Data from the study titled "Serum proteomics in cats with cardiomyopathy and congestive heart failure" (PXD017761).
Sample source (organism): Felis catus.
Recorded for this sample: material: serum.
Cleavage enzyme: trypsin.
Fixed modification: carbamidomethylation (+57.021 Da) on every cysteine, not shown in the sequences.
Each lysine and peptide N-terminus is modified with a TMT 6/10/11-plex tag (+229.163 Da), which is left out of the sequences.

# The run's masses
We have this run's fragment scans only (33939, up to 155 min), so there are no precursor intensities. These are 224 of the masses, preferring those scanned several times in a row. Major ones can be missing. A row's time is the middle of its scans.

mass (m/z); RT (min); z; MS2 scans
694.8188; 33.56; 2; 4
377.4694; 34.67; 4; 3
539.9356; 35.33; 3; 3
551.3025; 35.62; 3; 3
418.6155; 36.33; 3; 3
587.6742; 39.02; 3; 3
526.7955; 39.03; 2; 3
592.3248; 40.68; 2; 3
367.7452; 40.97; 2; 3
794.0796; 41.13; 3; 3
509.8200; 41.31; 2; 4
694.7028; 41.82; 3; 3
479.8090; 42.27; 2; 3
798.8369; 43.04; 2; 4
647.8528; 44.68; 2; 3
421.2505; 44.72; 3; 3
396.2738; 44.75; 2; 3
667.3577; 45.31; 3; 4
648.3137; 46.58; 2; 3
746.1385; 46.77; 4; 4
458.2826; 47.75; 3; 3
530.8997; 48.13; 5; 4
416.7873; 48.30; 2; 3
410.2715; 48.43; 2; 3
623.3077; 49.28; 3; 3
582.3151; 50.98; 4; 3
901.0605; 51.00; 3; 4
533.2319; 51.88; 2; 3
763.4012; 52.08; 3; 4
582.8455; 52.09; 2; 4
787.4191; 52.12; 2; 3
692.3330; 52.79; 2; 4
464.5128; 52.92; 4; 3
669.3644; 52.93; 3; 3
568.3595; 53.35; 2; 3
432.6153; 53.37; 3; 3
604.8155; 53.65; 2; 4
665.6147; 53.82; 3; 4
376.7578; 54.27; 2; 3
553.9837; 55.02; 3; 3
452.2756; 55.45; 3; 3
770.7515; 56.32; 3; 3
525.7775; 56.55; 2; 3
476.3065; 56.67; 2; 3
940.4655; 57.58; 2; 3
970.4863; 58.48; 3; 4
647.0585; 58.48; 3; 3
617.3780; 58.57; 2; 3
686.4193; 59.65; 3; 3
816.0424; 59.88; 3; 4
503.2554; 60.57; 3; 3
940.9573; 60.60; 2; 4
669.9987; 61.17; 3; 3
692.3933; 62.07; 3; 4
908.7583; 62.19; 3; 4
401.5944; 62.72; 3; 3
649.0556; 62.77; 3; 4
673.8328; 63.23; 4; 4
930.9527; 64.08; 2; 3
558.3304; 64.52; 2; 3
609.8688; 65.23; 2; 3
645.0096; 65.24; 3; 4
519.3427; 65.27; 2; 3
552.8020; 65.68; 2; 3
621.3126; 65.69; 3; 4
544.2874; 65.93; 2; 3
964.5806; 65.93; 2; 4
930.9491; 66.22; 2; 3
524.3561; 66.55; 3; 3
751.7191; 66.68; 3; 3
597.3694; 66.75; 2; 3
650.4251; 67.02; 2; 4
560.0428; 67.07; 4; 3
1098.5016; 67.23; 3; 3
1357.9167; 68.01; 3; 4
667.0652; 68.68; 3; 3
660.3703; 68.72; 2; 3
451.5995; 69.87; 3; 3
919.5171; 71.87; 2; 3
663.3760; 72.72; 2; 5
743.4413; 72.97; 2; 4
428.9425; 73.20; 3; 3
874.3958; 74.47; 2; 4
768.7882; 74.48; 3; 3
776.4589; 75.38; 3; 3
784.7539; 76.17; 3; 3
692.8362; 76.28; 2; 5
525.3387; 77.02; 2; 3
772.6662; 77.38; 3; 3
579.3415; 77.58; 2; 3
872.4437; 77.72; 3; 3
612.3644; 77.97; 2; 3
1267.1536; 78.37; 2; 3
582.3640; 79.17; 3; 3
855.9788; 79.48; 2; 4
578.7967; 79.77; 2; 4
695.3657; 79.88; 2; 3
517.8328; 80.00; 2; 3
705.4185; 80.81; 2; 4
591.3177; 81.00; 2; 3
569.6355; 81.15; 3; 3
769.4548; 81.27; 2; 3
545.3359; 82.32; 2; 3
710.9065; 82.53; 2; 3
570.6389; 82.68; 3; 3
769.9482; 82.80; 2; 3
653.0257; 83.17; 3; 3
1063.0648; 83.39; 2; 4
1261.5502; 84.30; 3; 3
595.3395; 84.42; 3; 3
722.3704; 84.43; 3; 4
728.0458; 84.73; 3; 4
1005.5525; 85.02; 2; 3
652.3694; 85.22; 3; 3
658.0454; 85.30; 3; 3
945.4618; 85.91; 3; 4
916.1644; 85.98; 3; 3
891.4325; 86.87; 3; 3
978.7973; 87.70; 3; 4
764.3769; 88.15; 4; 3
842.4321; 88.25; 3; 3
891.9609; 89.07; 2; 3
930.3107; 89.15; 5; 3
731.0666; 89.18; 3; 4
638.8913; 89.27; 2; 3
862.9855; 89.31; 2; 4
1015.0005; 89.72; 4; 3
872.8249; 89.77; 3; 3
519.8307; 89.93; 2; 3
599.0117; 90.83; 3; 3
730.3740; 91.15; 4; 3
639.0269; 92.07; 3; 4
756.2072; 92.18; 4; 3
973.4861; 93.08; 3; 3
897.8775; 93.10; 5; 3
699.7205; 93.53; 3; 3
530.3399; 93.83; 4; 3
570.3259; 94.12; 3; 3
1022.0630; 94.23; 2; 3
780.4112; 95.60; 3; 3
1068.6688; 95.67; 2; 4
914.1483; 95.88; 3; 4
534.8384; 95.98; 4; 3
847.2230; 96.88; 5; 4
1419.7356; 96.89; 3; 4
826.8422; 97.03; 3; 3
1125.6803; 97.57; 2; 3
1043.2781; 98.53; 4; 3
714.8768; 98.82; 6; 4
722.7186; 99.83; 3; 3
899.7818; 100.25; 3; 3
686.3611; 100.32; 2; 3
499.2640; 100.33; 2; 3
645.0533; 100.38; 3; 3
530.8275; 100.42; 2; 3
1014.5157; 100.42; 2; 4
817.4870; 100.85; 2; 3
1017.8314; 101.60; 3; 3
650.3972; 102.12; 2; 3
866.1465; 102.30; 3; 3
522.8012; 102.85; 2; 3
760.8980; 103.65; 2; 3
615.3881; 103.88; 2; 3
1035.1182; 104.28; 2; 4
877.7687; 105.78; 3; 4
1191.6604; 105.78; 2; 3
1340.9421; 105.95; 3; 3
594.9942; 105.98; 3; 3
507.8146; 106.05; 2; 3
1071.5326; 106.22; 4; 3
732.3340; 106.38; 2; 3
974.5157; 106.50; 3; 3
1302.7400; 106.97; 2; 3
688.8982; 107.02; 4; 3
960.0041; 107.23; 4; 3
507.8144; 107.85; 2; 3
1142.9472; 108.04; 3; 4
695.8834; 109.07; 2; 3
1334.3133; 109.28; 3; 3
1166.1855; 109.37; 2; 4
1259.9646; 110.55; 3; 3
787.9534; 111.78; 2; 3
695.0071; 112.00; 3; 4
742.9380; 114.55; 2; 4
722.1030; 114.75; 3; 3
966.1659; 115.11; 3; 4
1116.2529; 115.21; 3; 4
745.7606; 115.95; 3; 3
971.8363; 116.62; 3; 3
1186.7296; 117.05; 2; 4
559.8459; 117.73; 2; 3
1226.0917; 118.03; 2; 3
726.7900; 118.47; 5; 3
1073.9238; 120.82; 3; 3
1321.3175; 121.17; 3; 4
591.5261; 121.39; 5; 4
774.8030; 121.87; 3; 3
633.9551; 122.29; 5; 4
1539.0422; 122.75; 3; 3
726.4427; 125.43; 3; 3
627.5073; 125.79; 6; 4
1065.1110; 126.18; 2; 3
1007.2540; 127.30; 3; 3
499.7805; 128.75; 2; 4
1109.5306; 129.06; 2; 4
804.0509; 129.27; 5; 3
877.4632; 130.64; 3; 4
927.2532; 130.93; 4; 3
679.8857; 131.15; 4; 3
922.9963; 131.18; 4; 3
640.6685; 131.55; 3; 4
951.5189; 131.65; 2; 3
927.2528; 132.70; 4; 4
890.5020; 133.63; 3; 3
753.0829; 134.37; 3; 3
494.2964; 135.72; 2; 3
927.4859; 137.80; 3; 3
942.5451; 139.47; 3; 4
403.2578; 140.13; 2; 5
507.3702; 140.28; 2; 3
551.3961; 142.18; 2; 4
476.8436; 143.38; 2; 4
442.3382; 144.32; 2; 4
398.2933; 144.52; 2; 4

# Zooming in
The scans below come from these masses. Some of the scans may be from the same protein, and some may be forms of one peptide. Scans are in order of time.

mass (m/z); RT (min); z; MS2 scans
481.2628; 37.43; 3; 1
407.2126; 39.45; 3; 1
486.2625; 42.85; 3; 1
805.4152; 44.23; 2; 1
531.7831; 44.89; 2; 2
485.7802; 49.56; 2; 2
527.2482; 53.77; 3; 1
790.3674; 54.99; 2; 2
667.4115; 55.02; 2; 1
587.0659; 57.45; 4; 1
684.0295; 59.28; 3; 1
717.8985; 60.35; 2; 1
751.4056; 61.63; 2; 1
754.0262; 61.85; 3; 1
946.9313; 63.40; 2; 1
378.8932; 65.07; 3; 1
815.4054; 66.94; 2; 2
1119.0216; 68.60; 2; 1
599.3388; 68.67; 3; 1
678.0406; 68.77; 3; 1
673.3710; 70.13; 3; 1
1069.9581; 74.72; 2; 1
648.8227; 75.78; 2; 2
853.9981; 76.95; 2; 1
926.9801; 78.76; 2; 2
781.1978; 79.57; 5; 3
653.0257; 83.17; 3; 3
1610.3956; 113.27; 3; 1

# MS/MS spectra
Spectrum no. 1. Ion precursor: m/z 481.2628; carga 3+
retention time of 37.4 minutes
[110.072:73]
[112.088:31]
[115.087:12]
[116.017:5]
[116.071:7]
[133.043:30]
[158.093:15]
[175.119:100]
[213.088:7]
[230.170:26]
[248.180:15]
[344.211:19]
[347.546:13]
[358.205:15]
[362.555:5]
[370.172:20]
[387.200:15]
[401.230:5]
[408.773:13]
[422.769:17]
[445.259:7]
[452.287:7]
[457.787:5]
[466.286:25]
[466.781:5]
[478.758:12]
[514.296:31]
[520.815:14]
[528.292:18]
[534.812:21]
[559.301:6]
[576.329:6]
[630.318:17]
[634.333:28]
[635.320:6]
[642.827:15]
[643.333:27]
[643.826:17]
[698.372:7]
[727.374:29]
Proposed sequence: NTNRPSGVPDR
P(correct): 99%
Protein: Ig lambda variable (A0A291NHA5)
Matched peaks: 175.119 is y1, 387.200 is y3, 630.318 is y6, 727.374 is y7, 344.211 is b1, 445.259 is b2, 559.301 is b3, 358.205 is b4^2, 478.758 is b7^2, 528.292 is b8^2, 634.333 is b10^2, 158.093 is y1-NH3, 370.172 is y3-NH3, 698.372 is b4-NH3, 213.088 is int PD, 112.088 is Imm-R-NH3, 230.170 is whole tag

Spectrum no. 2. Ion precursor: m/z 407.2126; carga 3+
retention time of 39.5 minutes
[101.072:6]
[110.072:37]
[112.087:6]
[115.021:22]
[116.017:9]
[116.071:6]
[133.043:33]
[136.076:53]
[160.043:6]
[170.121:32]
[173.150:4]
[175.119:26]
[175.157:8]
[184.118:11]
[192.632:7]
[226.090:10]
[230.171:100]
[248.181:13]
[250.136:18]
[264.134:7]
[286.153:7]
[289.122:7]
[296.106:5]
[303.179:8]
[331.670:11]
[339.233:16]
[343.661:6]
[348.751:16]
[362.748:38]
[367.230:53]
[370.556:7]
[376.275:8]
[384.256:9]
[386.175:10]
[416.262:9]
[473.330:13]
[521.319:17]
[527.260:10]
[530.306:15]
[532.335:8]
Proposed sequence: HCYNIQR
P(correct): 95%
Protein: Complement factor properdin (CFP, A0ABI7W0Q3)
Matched peaks: 175.119 is y1, 303.179 is y2, 416.262 is y3, 530.306 is y4, 367.230 is b1, 184.118 is b1^2, 527.260 is b2, 264.134 is b2^2, 286.153 is y2-NH3, 339.233 is a1, 101.072 is Imm-Q, 110.072 is Imm-H, 112.087 is Imm-R-NH3, 133.043 is Imm-C(cam), 136.076 is Imm-Y, 230.171 is whole tag

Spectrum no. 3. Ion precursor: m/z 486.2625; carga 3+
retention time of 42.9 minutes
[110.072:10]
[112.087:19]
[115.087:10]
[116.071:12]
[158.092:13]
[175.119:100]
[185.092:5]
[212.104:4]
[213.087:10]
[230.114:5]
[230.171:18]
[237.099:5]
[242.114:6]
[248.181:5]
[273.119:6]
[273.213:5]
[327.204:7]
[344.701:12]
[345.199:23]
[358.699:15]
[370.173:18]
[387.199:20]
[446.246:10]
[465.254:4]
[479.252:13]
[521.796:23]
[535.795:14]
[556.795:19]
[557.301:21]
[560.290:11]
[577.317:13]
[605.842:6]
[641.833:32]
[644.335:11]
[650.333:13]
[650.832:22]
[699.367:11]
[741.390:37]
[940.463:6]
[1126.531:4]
Proposed sequence: DTNRPSGIPDR
P(correct): 99%
Protein: Ig lambda variable (A0A291NHB7)
Matched peaks: 175.119 is y1, 387.199 is y3, 557.301 is y5, 644.335 is y6, 741.390 is y7, 556.795 is y10^2, 345.199 is b1, 446.246 is b2, 560.290 is b3, 358.699 is b4^2, 479.252 is b7^2, 535.795 is b8^2, 641.833 is b10^2, 158.092 is y1-NH3, 273.119 is y2-NH3, 370.173 is y3-NH3, 699.367 is b4-NH3, 940.463 is b7-NH3, 185.092 is int PS, 213.087 is int PD, 242.114 is int PSG, 112.087 is Imm-R-NH3, 230.171 is whole tag

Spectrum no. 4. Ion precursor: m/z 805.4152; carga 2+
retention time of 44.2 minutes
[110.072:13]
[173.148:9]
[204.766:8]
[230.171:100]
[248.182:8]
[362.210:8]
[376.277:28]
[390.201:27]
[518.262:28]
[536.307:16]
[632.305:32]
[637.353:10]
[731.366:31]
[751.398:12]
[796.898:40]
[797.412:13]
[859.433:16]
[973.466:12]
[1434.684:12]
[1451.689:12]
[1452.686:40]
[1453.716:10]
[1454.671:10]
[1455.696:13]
Proposed sequence: CQNVQNTCK
P(correct): 99%
Protein: Hyaluronan binding protein 2 (HABP2, A0ABI7W268)
Matched peaks: 376.277 is y1, 536.307 is y2, 637.353 is y3, 751.398 is y4, 390.201 is b1, 518.262 is b2, 632.305 is b3, 731.366 is b4, 859.433 is b5, 973.466 is b6, 362.210 is a1, 796.898 is prec-NH3^2, 230.171 is whole tag

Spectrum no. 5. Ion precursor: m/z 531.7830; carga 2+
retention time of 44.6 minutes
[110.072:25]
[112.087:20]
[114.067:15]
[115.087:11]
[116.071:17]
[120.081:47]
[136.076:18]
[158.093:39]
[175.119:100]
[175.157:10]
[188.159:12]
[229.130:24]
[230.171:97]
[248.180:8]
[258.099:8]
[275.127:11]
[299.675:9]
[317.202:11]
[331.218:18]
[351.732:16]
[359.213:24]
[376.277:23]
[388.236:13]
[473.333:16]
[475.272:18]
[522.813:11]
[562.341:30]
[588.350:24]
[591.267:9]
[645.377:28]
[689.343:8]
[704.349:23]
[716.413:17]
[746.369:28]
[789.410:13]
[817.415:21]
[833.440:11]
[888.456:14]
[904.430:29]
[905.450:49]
Proposed sequence: ELGCGAAR
P(correct): 99%
Protein: SRCR domain-containing protein (PRSS12, A0ABI7X105)
Matched peaks: 175.119 is y1, 591.267 is y6, 704.349 is y7, 359.213 is b1, 689.343 is b4, 746.369 is b5, 817.415 is b6, 888.456 is b7, 158.093 is y1-NH3, 229.130 is y2-NH3, 331.218 is a1, 789.410 is a6, 112.087 is Imm-R-NH3, 230.171 is whole tag

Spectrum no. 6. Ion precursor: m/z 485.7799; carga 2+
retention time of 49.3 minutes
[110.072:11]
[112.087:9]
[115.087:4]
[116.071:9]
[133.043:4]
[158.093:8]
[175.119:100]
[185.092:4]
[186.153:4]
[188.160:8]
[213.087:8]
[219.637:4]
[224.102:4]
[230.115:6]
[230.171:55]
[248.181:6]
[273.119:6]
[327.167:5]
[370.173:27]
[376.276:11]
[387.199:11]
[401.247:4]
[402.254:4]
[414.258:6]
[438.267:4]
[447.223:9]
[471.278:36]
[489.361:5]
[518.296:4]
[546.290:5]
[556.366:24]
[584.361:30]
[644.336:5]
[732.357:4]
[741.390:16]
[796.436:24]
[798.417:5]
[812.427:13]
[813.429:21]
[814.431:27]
Compared with scan 3, this peptide measures about 486.22 Da lighter. The peaks in common include that scan's y1, y3 and y6.
Proposed sequence: PSGIPDR
P(correct): 95%
Protein: Ig lambda variable (A0A291NH97)
Matched peaks: 175.119 is y1, 387.199 is y3, 644.336 is y6, 414.258 is b2, 471.278 is b3, 584.361 is b4, 796.436 is b6, 158.093 is y1-NH3, 273.119 is y2-NH3, 370.173 is y3-NH3, 556.366 is a4, 185.092 is int PD-CO, 213.087 is int PD, 112.087 is Imm-R-NH3, 230.171 is whole tag

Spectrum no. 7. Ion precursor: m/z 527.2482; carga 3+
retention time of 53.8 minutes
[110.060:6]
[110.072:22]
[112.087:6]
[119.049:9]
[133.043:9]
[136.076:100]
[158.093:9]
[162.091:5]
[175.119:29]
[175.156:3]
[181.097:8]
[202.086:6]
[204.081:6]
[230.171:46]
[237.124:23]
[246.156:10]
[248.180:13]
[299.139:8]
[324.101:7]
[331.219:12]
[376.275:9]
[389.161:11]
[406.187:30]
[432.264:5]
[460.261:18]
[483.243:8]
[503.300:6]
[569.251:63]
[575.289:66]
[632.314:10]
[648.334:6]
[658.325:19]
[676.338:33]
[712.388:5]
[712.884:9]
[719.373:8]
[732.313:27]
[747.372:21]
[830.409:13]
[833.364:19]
Proposed sequence: TEDTATYYCAR
P(correct): 99%
Protein: Ig-like domain-containing protein (A0ABI7Y318)
Matched peaks: 175.119 is y1, 246.156 is y2, 406.187 is y3, 569.251 is y4, 732.313 is y5, 833.364 is y6, 331.219 is b1, 460.261 is b2, 575.289 is b3, 676.338 is b4, 747.372 is b5, 158.093 is y1-NH3, 389.161 is y3-NH3, 658.325 is b4-H2O, 830.409 is b6-H2O, 432.264 is a2, 719.373 is a5, 324.101 is int YC, 112.087 is Imm-R-NH3, 133.043 is Imm-C(cam), 136.076 is Imm-Y, 230.171 is whole tag

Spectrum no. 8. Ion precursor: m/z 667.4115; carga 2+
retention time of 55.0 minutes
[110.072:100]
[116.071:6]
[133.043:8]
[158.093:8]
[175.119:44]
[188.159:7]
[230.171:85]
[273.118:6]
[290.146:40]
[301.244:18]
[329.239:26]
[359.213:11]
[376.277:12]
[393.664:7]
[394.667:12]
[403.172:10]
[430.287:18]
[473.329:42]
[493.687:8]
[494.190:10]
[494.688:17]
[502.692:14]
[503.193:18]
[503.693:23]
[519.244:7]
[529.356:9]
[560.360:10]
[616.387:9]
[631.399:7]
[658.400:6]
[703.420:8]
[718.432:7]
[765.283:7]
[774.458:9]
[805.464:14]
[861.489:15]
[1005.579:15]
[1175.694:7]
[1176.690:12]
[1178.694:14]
Proposed sequence: VTVSSASPK
P(correct): 99%
Protein: IgH variable region (A0A291NGV8)
Matched peaks: 376.277 is y1, 473.329 is y2, 560.360 is y3, 631.399 is y4, 718.432 is y5, 805.464 is y6, 1005.579 is y8, 329.239 is b1, 430.287 is b2, 529.356 is b3, 616.387 is b4, 703.420 is b5, 774.458 is b6, 861.489 is b7, 301.244 is a1, 658.400 is prec-H2O^2, 230.171 is whole tag

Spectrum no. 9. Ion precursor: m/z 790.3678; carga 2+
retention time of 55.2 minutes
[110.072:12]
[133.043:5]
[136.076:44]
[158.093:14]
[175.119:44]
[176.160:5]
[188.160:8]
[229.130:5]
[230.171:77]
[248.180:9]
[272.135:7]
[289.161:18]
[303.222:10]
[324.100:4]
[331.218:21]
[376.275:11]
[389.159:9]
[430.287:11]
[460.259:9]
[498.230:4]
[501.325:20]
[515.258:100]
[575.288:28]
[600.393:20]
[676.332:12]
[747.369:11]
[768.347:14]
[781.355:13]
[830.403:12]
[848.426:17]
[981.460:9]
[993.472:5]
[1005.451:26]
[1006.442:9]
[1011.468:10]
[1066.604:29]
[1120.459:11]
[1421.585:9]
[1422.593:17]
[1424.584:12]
Same neutral mass as scan 7, in a different charge state. Shared peaks include that scan's b1, b2, b3, b4, b5 and y1.
Proposed sequence: TEDTATYYCAR
P(correct): 99%
Protein: Ig-like domain-containing protein (A0ABI7Y318)
Matched peaks: 175.119 is y1, 1005.451 is y8, 1120.459 is y9, 331.218 is b1, 460.259 is b2, 575.288 is b3, 676.332 is b4, 747.369 is b5, 848.426 is b6, 1011.468 is b7, 158.093 is y1-NH3, 229.130 is y2-NH3, 389.159 is y3-NH3, 830.403 is b6-H2O, 993.472 is b7-H2O, 303.222 is a1, 781.355 is prec-H2O^2, 324.100 is int YC, 133.043 is Imm-C(cam), 136.076 is Imm-Y, 230.171 is whole tag

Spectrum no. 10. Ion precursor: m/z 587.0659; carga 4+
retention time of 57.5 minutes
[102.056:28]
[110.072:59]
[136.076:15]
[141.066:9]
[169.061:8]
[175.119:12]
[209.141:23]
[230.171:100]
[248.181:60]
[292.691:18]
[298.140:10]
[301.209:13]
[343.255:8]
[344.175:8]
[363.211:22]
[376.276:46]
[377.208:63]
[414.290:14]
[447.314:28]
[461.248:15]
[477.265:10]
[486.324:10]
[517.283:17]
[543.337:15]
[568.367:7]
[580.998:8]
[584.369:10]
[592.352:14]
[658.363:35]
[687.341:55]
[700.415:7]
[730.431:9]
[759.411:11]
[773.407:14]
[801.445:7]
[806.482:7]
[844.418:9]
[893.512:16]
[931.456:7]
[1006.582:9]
Proposed sequence: AIEDEGSEQKIPEATNR
P(correct): 99%
Protein: Serpin family C member 1 (SERPINC1, A0ABI7WBH0)
Matched peaks: 175.119 is y1, 461.248 is y4, 687.341 is y6, 344.175 is y6^2, 301.209 is b1, 414.290 is b2, 543.337 is b3, 658.363 is b4, 844.418 is b6, 931.456 is b7, 773.407 is b10^2, 298.140 is int PEA, 102.056 is Imm-E, 230.171 is whole tag

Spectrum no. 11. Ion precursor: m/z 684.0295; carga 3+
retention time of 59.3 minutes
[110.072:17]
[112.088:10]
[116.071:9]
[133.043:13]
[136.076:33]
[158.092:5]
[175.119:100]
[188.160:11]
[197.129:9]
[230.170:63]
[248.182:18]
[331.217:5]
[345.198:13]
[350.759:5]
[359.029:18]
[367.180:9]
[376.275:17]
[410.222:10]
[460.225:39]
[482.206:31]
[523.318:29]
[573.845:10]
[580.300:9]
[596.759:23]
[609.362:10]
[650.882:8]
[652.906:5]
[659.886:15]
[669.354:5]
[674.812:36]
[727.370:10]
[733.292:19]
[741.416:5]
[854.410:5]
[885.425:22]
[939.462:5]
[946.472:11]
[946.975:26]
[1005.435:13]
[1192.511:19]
Proposed sequence: LKTEDTATYYCAR
P(correct): 99%
Protein: Ig-like domain-containing protein (A0ABI7Y318)
Matched peaks: 175.119 is y1, 854.410 is y12^2, 350.759 is b2^2, 523.318 is b5^2, 573.845 is b6^2, 609.362 is b7^2, 659.886 is b8^2, 741.416 is b9^2, 158.092 is y1-NH3, 650.882 is b8-H2O^2, 112.088 is Imm-R-NH3, 133.043 is Imm-C(cam), 136.076 is Imm-Y, 230.170 is whole tag

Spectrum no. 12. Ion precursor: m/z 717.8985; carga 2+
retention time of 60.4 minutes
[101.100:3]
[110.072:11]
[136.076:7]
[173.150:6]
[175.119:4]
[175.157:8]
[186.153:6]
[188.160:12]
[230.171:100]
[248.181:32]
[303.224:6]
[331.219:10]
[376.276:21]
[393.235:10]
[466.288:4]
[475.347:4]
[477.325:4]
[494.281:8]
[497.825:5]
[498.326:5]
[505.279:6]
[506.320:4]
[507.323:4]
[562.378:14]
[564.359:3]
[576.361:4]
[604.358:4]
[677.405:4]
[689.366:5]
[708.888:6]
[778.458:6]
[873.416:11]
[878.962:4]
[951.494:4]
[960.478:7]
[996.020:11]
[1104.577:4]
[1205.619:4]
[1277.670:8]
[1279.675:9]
Proposed sequence: TYYTDSVK
P(correct): 99%
Protein: IgH variable region (A0A291NGV8)
Matched peaks: 376.276 is y1, 475.347 is y2, 562.378 is y3, 677.405 is y4, 778.458 is y5, 1104.577 is y7, 331.219 is b1, 494.281 is b2, 873.416 is b5, 303.224 is a1, 466.288 is a2, 708.888 is prec-H2O^2, 136.076 is Imm-Y, 230.171 is whole tag

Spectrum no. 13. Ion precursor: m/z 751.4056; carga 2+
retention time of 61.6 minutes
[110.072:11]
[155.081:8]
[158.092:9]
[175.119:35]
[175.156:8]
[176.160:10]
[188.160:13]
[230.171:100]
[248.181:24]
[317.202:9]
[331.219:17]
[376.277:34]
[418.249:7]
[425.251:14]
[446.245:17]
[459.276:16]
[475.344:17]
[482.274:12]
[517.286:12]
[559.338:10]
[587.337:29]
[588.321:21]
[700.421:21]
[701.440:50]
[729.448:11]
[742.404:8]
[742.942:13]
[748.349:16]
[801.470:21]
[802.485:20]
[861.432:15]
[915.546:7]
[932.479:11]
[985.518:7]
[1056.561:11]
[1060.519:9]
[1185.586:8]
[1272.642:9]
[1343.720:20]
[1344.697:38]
Proposed sequence: SEAACLAAGPGIR
P(correct): 99%
Protein: Attractin (ATRN, A0ABI7Y719)
Matched peaks: 175.119 is y1, 985.518 is y10, 1056.561 is y11, 1185.586 is y12, 317.202 is b1, 446.245 is b2, 517.286 is b3, 588.321 is b4, 748.349 is b5, 861.432 is b6, 932.479 is b7, 1060.519 is b9, 158.092 is y1-NH3, 425.251 is y4-NH3, 482.274 is y5-NH3, 418.249 is a2, 742.404 is prec-H2O^2, 230.171 is whole tag
Another precursor seems to contribute: TQQLTPEVK/2 at m/z 751.46, with 376.277 is y1, 459.276 is b2, 475.344 is y2, 587.337 is b3, 700.421 is b4, 701.440 is y4, 801.470 is b5, 802.485 is y5

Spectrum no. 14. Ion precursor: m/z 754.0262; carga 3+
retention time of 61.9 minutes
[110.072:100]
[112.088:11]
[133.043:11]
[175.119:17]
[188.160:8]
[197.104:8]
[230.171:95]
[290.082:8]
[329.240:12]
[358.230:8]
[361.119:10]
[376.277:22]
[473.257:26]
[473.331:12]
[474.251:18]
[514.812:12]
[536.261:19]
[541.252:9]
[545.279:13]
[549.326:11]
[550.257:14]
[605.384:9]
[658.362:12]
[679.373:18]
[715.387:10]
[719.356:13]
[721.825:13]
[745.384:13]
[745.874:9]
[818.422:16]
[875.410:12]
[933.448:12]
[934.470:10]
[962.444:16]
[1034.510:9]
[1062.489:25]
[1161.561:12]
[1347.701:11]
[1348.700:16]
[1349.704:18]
Proposed sequence: EDAIGCSHVEDVGVVCER
P(correct): 99%
Protein: SRCR domain-containing protein (PRSS12, A0ABI7X105)
Matched peaks: 175.119 is y1, 719.356 is y6, 818.422 is y7, 933.448 is y8, 1062.489 is y9, 1161.561 is y10, 545.279 is b3, 658.362 is b4, 715.387 is b5, 875.410 is b6, 962.444 is b7, 550.257 is b8^2, 721.825 is b11^2, 541.252 is b8-H2O^2, 290.082 is int CE, 110.072 is Imm-H, 112.088 is Imm-R-NH3, 133.043 is Imm-C(cam), 230.171 is whole tag

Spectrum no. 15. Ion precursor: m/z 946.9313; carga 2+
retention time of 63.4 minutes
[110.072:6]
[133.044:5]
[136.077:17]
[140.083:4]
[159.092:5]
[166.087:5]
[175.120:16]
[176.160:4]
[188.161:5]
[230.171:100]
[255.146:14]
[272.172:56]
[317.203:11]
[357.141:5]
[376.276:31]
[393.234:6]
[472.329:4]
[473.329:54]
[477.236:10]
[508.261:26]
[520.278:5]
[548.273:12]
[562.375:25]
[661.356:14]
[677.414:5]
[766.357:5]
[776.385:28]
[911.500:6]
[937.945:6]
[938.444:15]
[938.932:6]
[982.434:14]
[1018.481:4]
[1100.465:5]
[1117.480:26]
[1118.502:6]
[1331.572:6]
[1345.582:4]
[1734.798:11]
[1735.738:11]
Proposed sequence: SCALDQNCQWEPR
P(correct): 99%
Protein: Attractin (ATRN, A0ABI7Y719)
Matched peaks: 175.120 is y1, 272.172 is y2, 1117.480 is y8, 317.203 is b1, 477.236 is b2, 548.273 is b3, 661.356 is b4, 776.385 is b5, 1018.481 is b7, 255.146 is y2-NH3, 1100.465 is y8-NH3, 520.278 is a3, 133.044 is Imm-C(cam), 159.092 is Imm-W, 230.171 is whole tag

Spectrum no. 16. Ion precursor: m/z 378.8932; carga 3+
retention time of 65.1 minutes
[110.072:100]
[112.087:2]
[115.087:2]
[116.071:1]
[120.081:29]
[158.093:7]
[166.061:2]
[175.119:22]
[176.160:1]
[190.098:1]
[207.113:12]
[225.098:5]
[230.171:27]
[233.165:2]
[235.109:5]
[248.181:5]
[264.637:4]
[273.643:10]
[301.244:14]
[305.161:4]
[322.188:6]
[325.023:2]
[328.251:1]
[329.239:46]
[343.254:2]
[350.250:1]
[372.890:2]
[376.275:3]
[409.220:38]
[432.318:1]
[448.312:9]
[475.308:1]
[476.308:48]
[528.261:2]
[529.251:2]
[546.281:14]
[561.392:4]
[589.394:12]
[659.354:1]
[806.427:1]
Proposed sequence: VFIHSFR
P(correct): 99%
Protein: SRCR domain-containing protein (PRSS12, A0ABI7X105)
Matched peaks: 175.119 is y1, 322.188 is y2, 409.220 is y3, 546.281 is y4, 273.643 is y4^2, 806.427 is y6, 329.239 is b1, 476.308 is b2, 589.394 is b3, 158.093 is y1-NH3, 305.161 is y2-NH3, 529.251 is y4-NH3, 264.637 is y4-H2O^2, 301.244 is a1, 448.312 is a2, 561.392 is a3, 372.890 is prec-H2O^3, 207.113 is int SF-CO, 225.098 is int HS, 235.109 is int SF, 110.072 is Imm-H, 112.087 is Imm-R-NH3, 120.081 is Imm-F, 230.171 is whole tag

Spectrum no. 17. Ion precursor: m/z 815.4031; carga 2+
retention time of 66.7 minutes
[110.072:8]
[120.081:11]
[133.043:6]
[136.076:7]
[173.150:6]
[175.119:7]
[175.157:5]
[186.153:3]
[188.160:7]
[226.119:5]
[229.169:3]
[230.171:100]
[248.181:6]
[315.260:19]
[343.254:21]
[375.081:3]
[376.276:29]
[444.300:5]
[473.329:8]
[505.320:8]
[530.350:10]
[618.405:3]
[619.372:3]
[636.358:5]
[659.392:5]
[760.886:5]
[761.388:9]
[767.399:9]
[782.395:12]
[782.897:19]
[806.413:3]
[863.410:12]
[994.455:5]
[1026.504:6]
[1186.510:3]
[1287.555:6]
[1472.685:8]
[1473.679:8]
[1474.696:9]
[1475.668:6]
Proposed sequence: ITCSGDMMEK
P(correct): 90%
Protein: Ig lambda variable (A0A291NH97)
Matched peaks: 376.276 is y1, 505.320 is y2, 636.358 is y3, 767.399 is y4, 1186.510 is y8, 1287.555 is y9, 343.254 is b1, 444.300 is b2, 863.410 is b6, 994.455 is b7, 315.260 is a1, 133.043 is Imm-C(cam), 230.171 is whole tag

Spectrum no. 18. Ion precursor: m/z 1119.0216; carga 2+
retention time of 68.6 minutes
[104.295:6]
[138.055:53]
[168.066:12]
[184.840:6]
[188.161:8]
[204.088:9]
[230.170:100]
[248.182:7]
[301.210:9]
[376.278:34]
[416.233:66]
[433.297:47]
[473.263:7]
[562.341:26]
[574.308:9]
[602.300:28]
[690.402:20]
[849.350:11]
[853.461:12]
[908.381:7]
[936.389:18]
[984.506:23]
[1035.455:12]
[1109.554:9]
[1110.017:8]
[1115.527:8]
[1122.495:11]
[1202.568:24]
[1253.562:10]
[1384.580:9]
Proposed sequence: ADGESCSVSMMYQEGK
P(correct): 99%
Protein: Serpin family C member 1 (SERPINC1, A0ABI7WBH0)
Matched peaks: 376.278 is y1, 433.297 is y2, 562.341 is y3, 690.402 is y4, 853.461 is y5, 984.506 is y6, 1115.527 is y7, 1202.568 is y8, 301.210 is b1, 416.233 is b2, 473.263 is b3, 602.300 is b4, 849.350 is b6, 936.389 is b7, 1035.455 is b8, 1122.495 is b9, 1384.580 is b11, 574.308 is a4, 1110.017 is prec-H2O^2, 230.170 is whole tag

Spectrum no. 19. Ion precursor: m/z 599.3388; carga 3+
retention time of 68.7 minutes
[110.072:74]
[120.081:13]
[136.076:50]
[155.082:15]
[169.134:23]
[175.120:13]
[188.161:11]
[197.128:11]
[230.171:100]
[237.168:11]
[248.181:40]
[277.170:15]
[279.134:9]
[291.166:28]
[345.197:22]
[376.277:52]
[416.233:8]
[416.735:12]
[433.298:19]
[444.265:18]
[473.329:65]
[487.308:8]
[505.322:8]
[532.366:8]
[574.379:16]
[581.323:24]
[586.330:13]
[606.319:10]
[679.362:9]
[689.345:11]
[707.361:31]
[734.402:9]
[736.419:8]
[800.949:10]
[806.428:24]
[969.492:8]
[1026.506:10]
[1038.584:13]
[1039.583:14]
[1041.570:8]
Proposed sequence: TMSGTVYGPVTPK
P(correct): 99%
Protein: SRCR domain-containing protein (PRSS12, A0ABI7X105)
Matched peaks: 376.277 is y1, 473.329 is y2, 237.168 is y2^2, 574.379 is y3, 606.319 is b4, 707.361 is b5, 806.428 is b6, 969.492 is b7, 1026.506 is b8, 689.345 is b5-H2O, 679.362 is a5, 136.076 is Imm-Y, 230.171 is whole tag

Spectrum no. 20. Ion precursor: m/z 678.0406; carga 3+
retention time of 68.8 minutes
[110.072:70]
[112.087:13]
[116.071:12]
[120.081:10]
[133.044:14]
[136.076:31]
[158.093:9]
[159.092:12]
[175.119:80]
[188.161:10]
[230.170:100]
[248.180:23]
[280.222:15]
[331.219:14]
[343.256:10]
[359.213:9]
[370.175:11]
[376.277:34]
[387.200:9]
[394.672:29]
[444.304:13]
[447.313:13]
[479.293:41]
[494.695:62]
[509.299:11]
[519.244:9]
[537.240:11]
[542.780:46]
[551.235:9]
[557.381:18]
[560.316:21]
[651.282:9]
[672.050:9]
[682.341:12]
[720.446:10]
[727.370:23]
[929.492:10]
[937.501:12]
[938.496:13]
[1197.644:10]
Proposed sequence: TIIYLN(+0.98)SNRPSGVPDR
P(correct): 95%
Protein: Ig lambda variable (A0A291NH71)
Matched peaks: 175.119 is y1, 387.200 is y3, 727.370 is y7, 542.780 is y10^2, 331.219 is b1, 444.304 is b2, 557.381 is b3, 720.446 is b4, 929.492 is b15^2, 158.093 is y1-NH3, 370.175 is y3-NH3, 112.087 is Imm-R-NH3, 136.076 is Imm-Y, 230.170 is whole tag

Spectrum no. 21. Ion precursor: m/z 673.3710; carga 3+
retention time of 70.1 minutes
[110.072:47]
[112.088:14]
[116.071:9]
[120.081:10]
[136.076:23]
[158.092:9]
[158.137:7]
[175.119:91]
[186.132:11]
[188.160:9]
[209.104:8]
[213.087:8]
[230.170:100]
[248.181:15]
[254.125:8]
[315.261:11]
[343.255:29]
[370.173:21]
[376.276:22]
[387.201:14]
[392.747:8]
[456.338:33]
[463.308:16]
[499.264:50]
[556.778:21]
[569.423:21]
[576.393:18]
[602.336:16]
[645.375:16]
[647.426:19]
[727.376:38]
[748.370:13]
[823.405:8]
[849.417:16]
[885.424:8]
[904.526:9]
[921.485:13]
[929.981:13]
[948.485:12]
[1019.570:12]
Proposed sequence: unknown

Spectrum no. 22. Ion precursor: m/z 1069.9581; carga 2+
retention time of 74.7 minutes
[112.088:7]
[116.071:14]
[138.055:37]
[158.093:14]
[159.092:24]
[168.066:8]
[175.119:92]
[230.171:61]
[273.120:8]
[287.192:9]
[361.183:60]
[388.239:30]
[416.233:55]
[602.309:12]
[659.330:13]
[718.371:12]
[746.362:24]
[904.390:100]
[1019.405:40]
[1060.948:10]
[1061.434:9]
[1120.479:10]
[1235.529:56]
Proposed sequence: GEWGSVCDDGWGQDADR
P(correct): 99%
Protein: SRCR domain-containing protein (PRSS12, A0ABI7X105)
Matched peaks: 175.119 is y1, 361.183 is y3, 904.390 is y8, 1019.405 is y9, 287.192 is b1, 416.233 is b2, 602.309 is b3, 659.330 is b4, 746.362 is b5, 1120.479 is b8, 1235.529 is b9, 158.093 is y1-NH3, 273.120 is y2-NH3, 388.239 is a2, 718.371 is a5, 1060.948 is prec-H2O^2, 1061.434 is prec-NH3^2, 112.088 is Imm-R-NH3, 159.092 is Imm-W, 230.171 is whole tag

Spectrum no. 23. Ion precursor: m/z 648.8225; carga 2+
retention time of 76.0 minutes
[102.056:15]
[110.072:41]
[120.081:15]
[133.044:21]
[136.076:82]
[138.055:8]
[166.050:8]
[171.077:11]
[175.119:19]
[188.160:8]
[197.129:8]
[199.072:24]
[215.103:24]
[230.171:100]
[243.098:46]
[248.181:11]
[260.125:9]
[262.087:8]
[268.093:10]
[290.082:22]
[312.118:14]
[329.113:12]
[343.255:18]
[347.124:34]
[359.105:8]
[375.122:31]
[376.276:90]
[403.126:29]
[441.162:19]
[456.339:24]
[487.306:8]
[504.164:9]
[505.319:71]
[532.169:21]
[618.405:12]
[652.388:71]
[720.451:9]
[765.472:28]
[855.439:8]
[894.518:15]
Proposed sequence: none found

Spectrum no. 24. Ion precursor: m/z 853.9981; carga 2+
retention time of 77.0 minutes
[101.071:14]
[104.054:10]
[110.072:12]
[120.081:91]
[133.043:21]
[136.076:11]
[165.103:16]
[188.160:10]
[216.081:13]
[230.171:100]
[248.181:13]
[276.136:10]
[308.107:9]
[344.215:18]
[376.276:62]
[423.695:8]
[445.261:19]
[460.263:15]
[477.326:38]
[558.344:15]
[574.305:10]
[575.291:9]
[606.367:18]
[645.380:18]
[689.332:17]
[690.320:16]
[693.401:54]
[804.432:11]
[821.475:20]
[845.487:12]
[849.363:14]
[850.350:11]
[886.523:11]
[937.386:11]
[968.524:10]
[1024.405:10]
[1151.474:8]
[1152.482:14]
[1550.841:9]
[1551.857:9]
Proposed sequence: NTLSLQMNSLK
P(correct): 99%
Protein: IgH variable region (A0A291NGT3)
Matched peaks: 376.276 is y1, 821.475 is y5, 344.215 is b1, 445.261 is b2, 558.344 is b3, 645.380 is b4, 886.523 is b6, 845.487 is prec-NH3^2, 101.071 is Imm-Q, 104.054 is Imm-M, 230.171 is whole tag

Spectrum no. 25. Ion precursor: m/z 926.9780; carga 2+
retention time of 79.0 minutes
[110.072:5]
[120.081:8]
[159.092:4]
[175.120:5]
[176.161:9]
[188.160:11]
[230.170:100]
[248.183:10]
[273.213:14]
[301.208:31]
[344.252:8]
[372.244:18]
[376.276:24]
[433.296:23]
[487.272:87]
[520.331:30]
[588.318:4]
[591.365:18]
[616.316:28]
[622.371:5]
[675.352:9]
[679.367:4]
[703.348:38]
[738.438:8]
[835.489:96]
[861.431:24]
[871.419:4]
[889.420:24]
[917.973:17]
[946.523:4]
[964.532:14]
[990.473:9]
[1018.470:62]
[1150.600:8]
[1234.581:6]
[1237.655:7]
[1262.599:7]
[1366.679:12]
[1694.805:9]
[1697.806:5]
Proposed sequence: AADESWEPFASGK
P(correct): 99%
Protein: Transthyretin (TTR, M3WEV9)
Matched peaks: 376.276 is y1, 433.296 is y2, 520.331 is y3, 591.365 is y4, 738.438 is y5, 835.489 is y6, 964.532 is y7, 1150.600 is y8, 1237.655 is y9, 1366.679 is y10, 301.208 is b1, 372.244 is b2, 487.272 is b3, 616.316 is b4, 703.348 is b5, 889.420 is b6, 1018.470 is b7, 1262.599 is b9, 946.523 is y7-H2O, 871.419 is b6-H2O, 273.213 is a1, 344.252 is a2, 588.318 is a4, 675.352 is a5, 861.431 is a6, 990.473 is a7, 917.973 is prec-H2O^2, 120.081 is Imm-F, 159.092 is Imm-W, 230.170 is whole tag

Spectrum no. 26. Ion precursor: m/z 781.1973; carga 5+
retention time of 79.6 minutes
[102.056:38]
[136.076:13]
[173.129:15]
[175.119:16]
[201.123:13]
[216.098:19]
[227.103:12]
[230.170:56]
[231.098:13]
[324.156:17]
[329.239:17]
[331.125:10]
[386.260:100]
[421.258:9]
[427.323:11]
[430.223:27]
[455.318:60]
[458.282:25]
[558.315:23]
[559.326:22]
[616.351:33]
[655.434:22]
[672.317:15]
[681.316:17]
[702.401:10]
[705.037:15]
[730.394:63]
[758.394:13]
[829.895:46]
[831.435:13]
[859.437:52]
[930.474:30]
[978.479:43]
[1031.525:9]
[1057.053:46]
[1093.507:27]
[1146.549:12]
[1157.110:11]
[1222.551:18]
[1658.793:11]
Proposed sequence: unassigned

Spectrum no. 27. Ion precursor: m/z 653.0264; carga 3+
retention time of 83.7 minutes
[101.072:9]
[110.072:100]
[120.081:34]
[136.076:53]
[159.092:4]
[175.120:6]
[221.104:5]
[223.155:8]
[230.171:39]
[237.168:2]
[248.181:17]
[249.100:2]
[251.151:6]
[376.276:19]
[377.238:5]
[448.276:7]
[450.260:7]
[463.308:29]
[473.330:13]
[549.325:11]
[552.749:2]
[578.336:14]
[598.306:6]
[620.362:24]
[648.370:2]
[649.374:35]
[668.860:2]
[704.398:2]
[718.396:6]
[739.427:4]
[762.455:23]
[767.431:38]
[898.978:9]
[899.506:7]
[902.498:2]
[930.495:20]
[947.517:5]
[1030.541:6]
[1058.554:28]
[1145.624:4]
Proposed sequence: FATAFYQHLADSK
P(correct): 99%
Protein: Serpin family C member 1 (SERPINC1, A0ABI7WBH0)
Matched peaks: 376.276 is y1, 463.308 is y2, 578.336 is y3, 649.374 is y4, 762.455 is y5, 899.506 is y6, 450.260 is y6^2, 377.238 is b1, 448.276 is b2, 549.325 is b3, 620.362 is b4, 767.431 is b5, 930.495 is b6, 1058.554 is b7, 598.306 is b8^2, 223.155 is y2-H2O^2, 902.498 is a6, 251.151 is int HL, 101.072 is Imm-Q, 110.072 is Imm-H, 120.081 is Imm-F, 136.076 is Imm-Y, 230.171 is whole tag

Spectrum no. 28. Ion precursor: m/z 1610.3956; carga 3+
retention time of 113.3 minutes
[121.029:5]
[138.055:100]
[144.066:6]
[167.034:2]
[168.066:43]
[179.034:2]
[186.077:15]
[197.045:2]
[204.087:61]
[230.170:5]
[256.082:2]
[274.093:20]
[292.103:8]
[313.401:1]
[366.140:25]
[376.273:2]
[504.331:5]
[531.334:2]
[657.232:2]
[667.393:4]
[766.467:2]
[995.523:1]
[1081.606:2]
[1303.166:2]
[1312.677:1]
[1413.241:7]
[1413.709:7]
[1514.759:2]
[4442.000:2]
Proposed sequence: no reliable match

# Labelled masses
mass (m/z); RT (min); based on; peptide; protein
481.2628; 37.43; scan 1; NTNRPSGVPDR; Ig lambda variable (A0A291NHA5)
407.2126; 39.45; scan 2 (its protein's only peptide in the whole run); HCYNIQR; CFP (rests on one peptide)
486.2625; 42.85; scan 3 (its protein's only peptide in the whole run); DTNRPSGIPDR; Ig lambda variable (A0A291NHB7) (rests on one peptide)
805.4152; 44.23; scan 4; CQNVQNTCK; HABP2
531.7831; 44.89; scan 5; ELGCGAAR; PRSS12
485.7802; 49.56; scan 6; PSGIPDR; Ig lambda variable (A0A291NH97)
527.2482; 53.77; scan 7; TEDTATYYCAR; Ig-like domain-containing protein (A0ABI7Y318)
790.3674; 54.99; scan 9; TEDTATYYCAR; Ig-like domain-containing protein (A0ABI7Y318)
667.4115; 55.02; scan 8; VTVSSASPK; IgH variable region (A0A291NGV8)
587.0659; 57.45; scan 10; AIEDEGSEQKIPEATNR; SERPINC1
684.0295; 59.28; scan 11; LKTEDTATYYCAR; Ig-like domain-containing protein (A0ABI7Y318)
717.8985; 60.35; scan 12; TYYTDSVK; IgH variable region (A0A291NGV8)
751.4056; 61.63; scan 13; SEAACLAAGPGIR; ATRN
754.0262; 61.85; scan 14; EDAIGCSHVEDVGVVCER; PRSS12
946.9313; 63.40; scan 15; SCALDQNCQWEPR; ATRN
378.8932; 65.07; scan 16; VFIHSFR; PRSS12
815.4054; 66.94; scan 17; ITCSGDMMEK; Ig lambda variable (A0A291NH97)
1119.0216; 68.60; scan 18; ADGESCSVSMMYQEGK; SERPINC1
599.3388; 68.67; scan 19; TMSGTVYGPVTPK; PRSS12
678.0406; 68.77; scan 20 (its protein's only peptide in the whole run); TIIYLN(+0.98)SNRPSGVPDR; Ig lambda variable (A0A291NH71) (rests on one peptide)
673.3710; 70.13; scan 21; unassigned; -
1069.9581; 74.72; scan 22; GEWGSVCDDGWGQDADR; PRSS12
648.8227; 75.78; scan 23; unassigned; -
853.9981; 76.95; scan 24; NTLSLQMNSLK; IgH variable region (A0A291NGT3)
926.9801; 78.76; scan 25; AADESWEPFASGK; TTR
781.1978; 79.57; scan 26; unassigned; -
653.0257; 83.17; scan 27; FATAFYQHLADSK; SERPINC1
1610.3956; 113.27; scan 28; unassigned; -

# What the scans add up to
- Scans 5, 14, 16, 19 and 22: 5 peptides of SRCR domain-containing protein (PRSS12, A0ABI7X105). These scans cover residues 105-112, 230-242, 246-252, 266-283 and 418-434 of its 510 residues.
- Scans 6 and 17: 2 peptides of Ig lambda variable (A0A291NH97). These scans cover residues 39-48 and 73-79 of its 188 residues.
- Scans 7, 9 and 11: 2 peptides of Ig-like domain-containing protein (A0ABI7Y318). These scans cover residues 146-158 of its 237 residues.
- Scans 8 and 12: 2 peptides of IgH variable region (A0A291NGV8). These scans cover residues 76-83 and 135-143 of its 168 residues.
- Scans 10, 18 and 27: 3 peptides of Serpin family C member 1 (SERPINC1, A0ABI7WBH0). These scans cover residues 62-78, 90-102 and 274-289 of its 449 residues.
- Scans 13 and 15: 2 peptides of Attractin (ATRN, A0ABI7Y719). These scans cover residues 642-654 and 753-765 of its 1418 residues.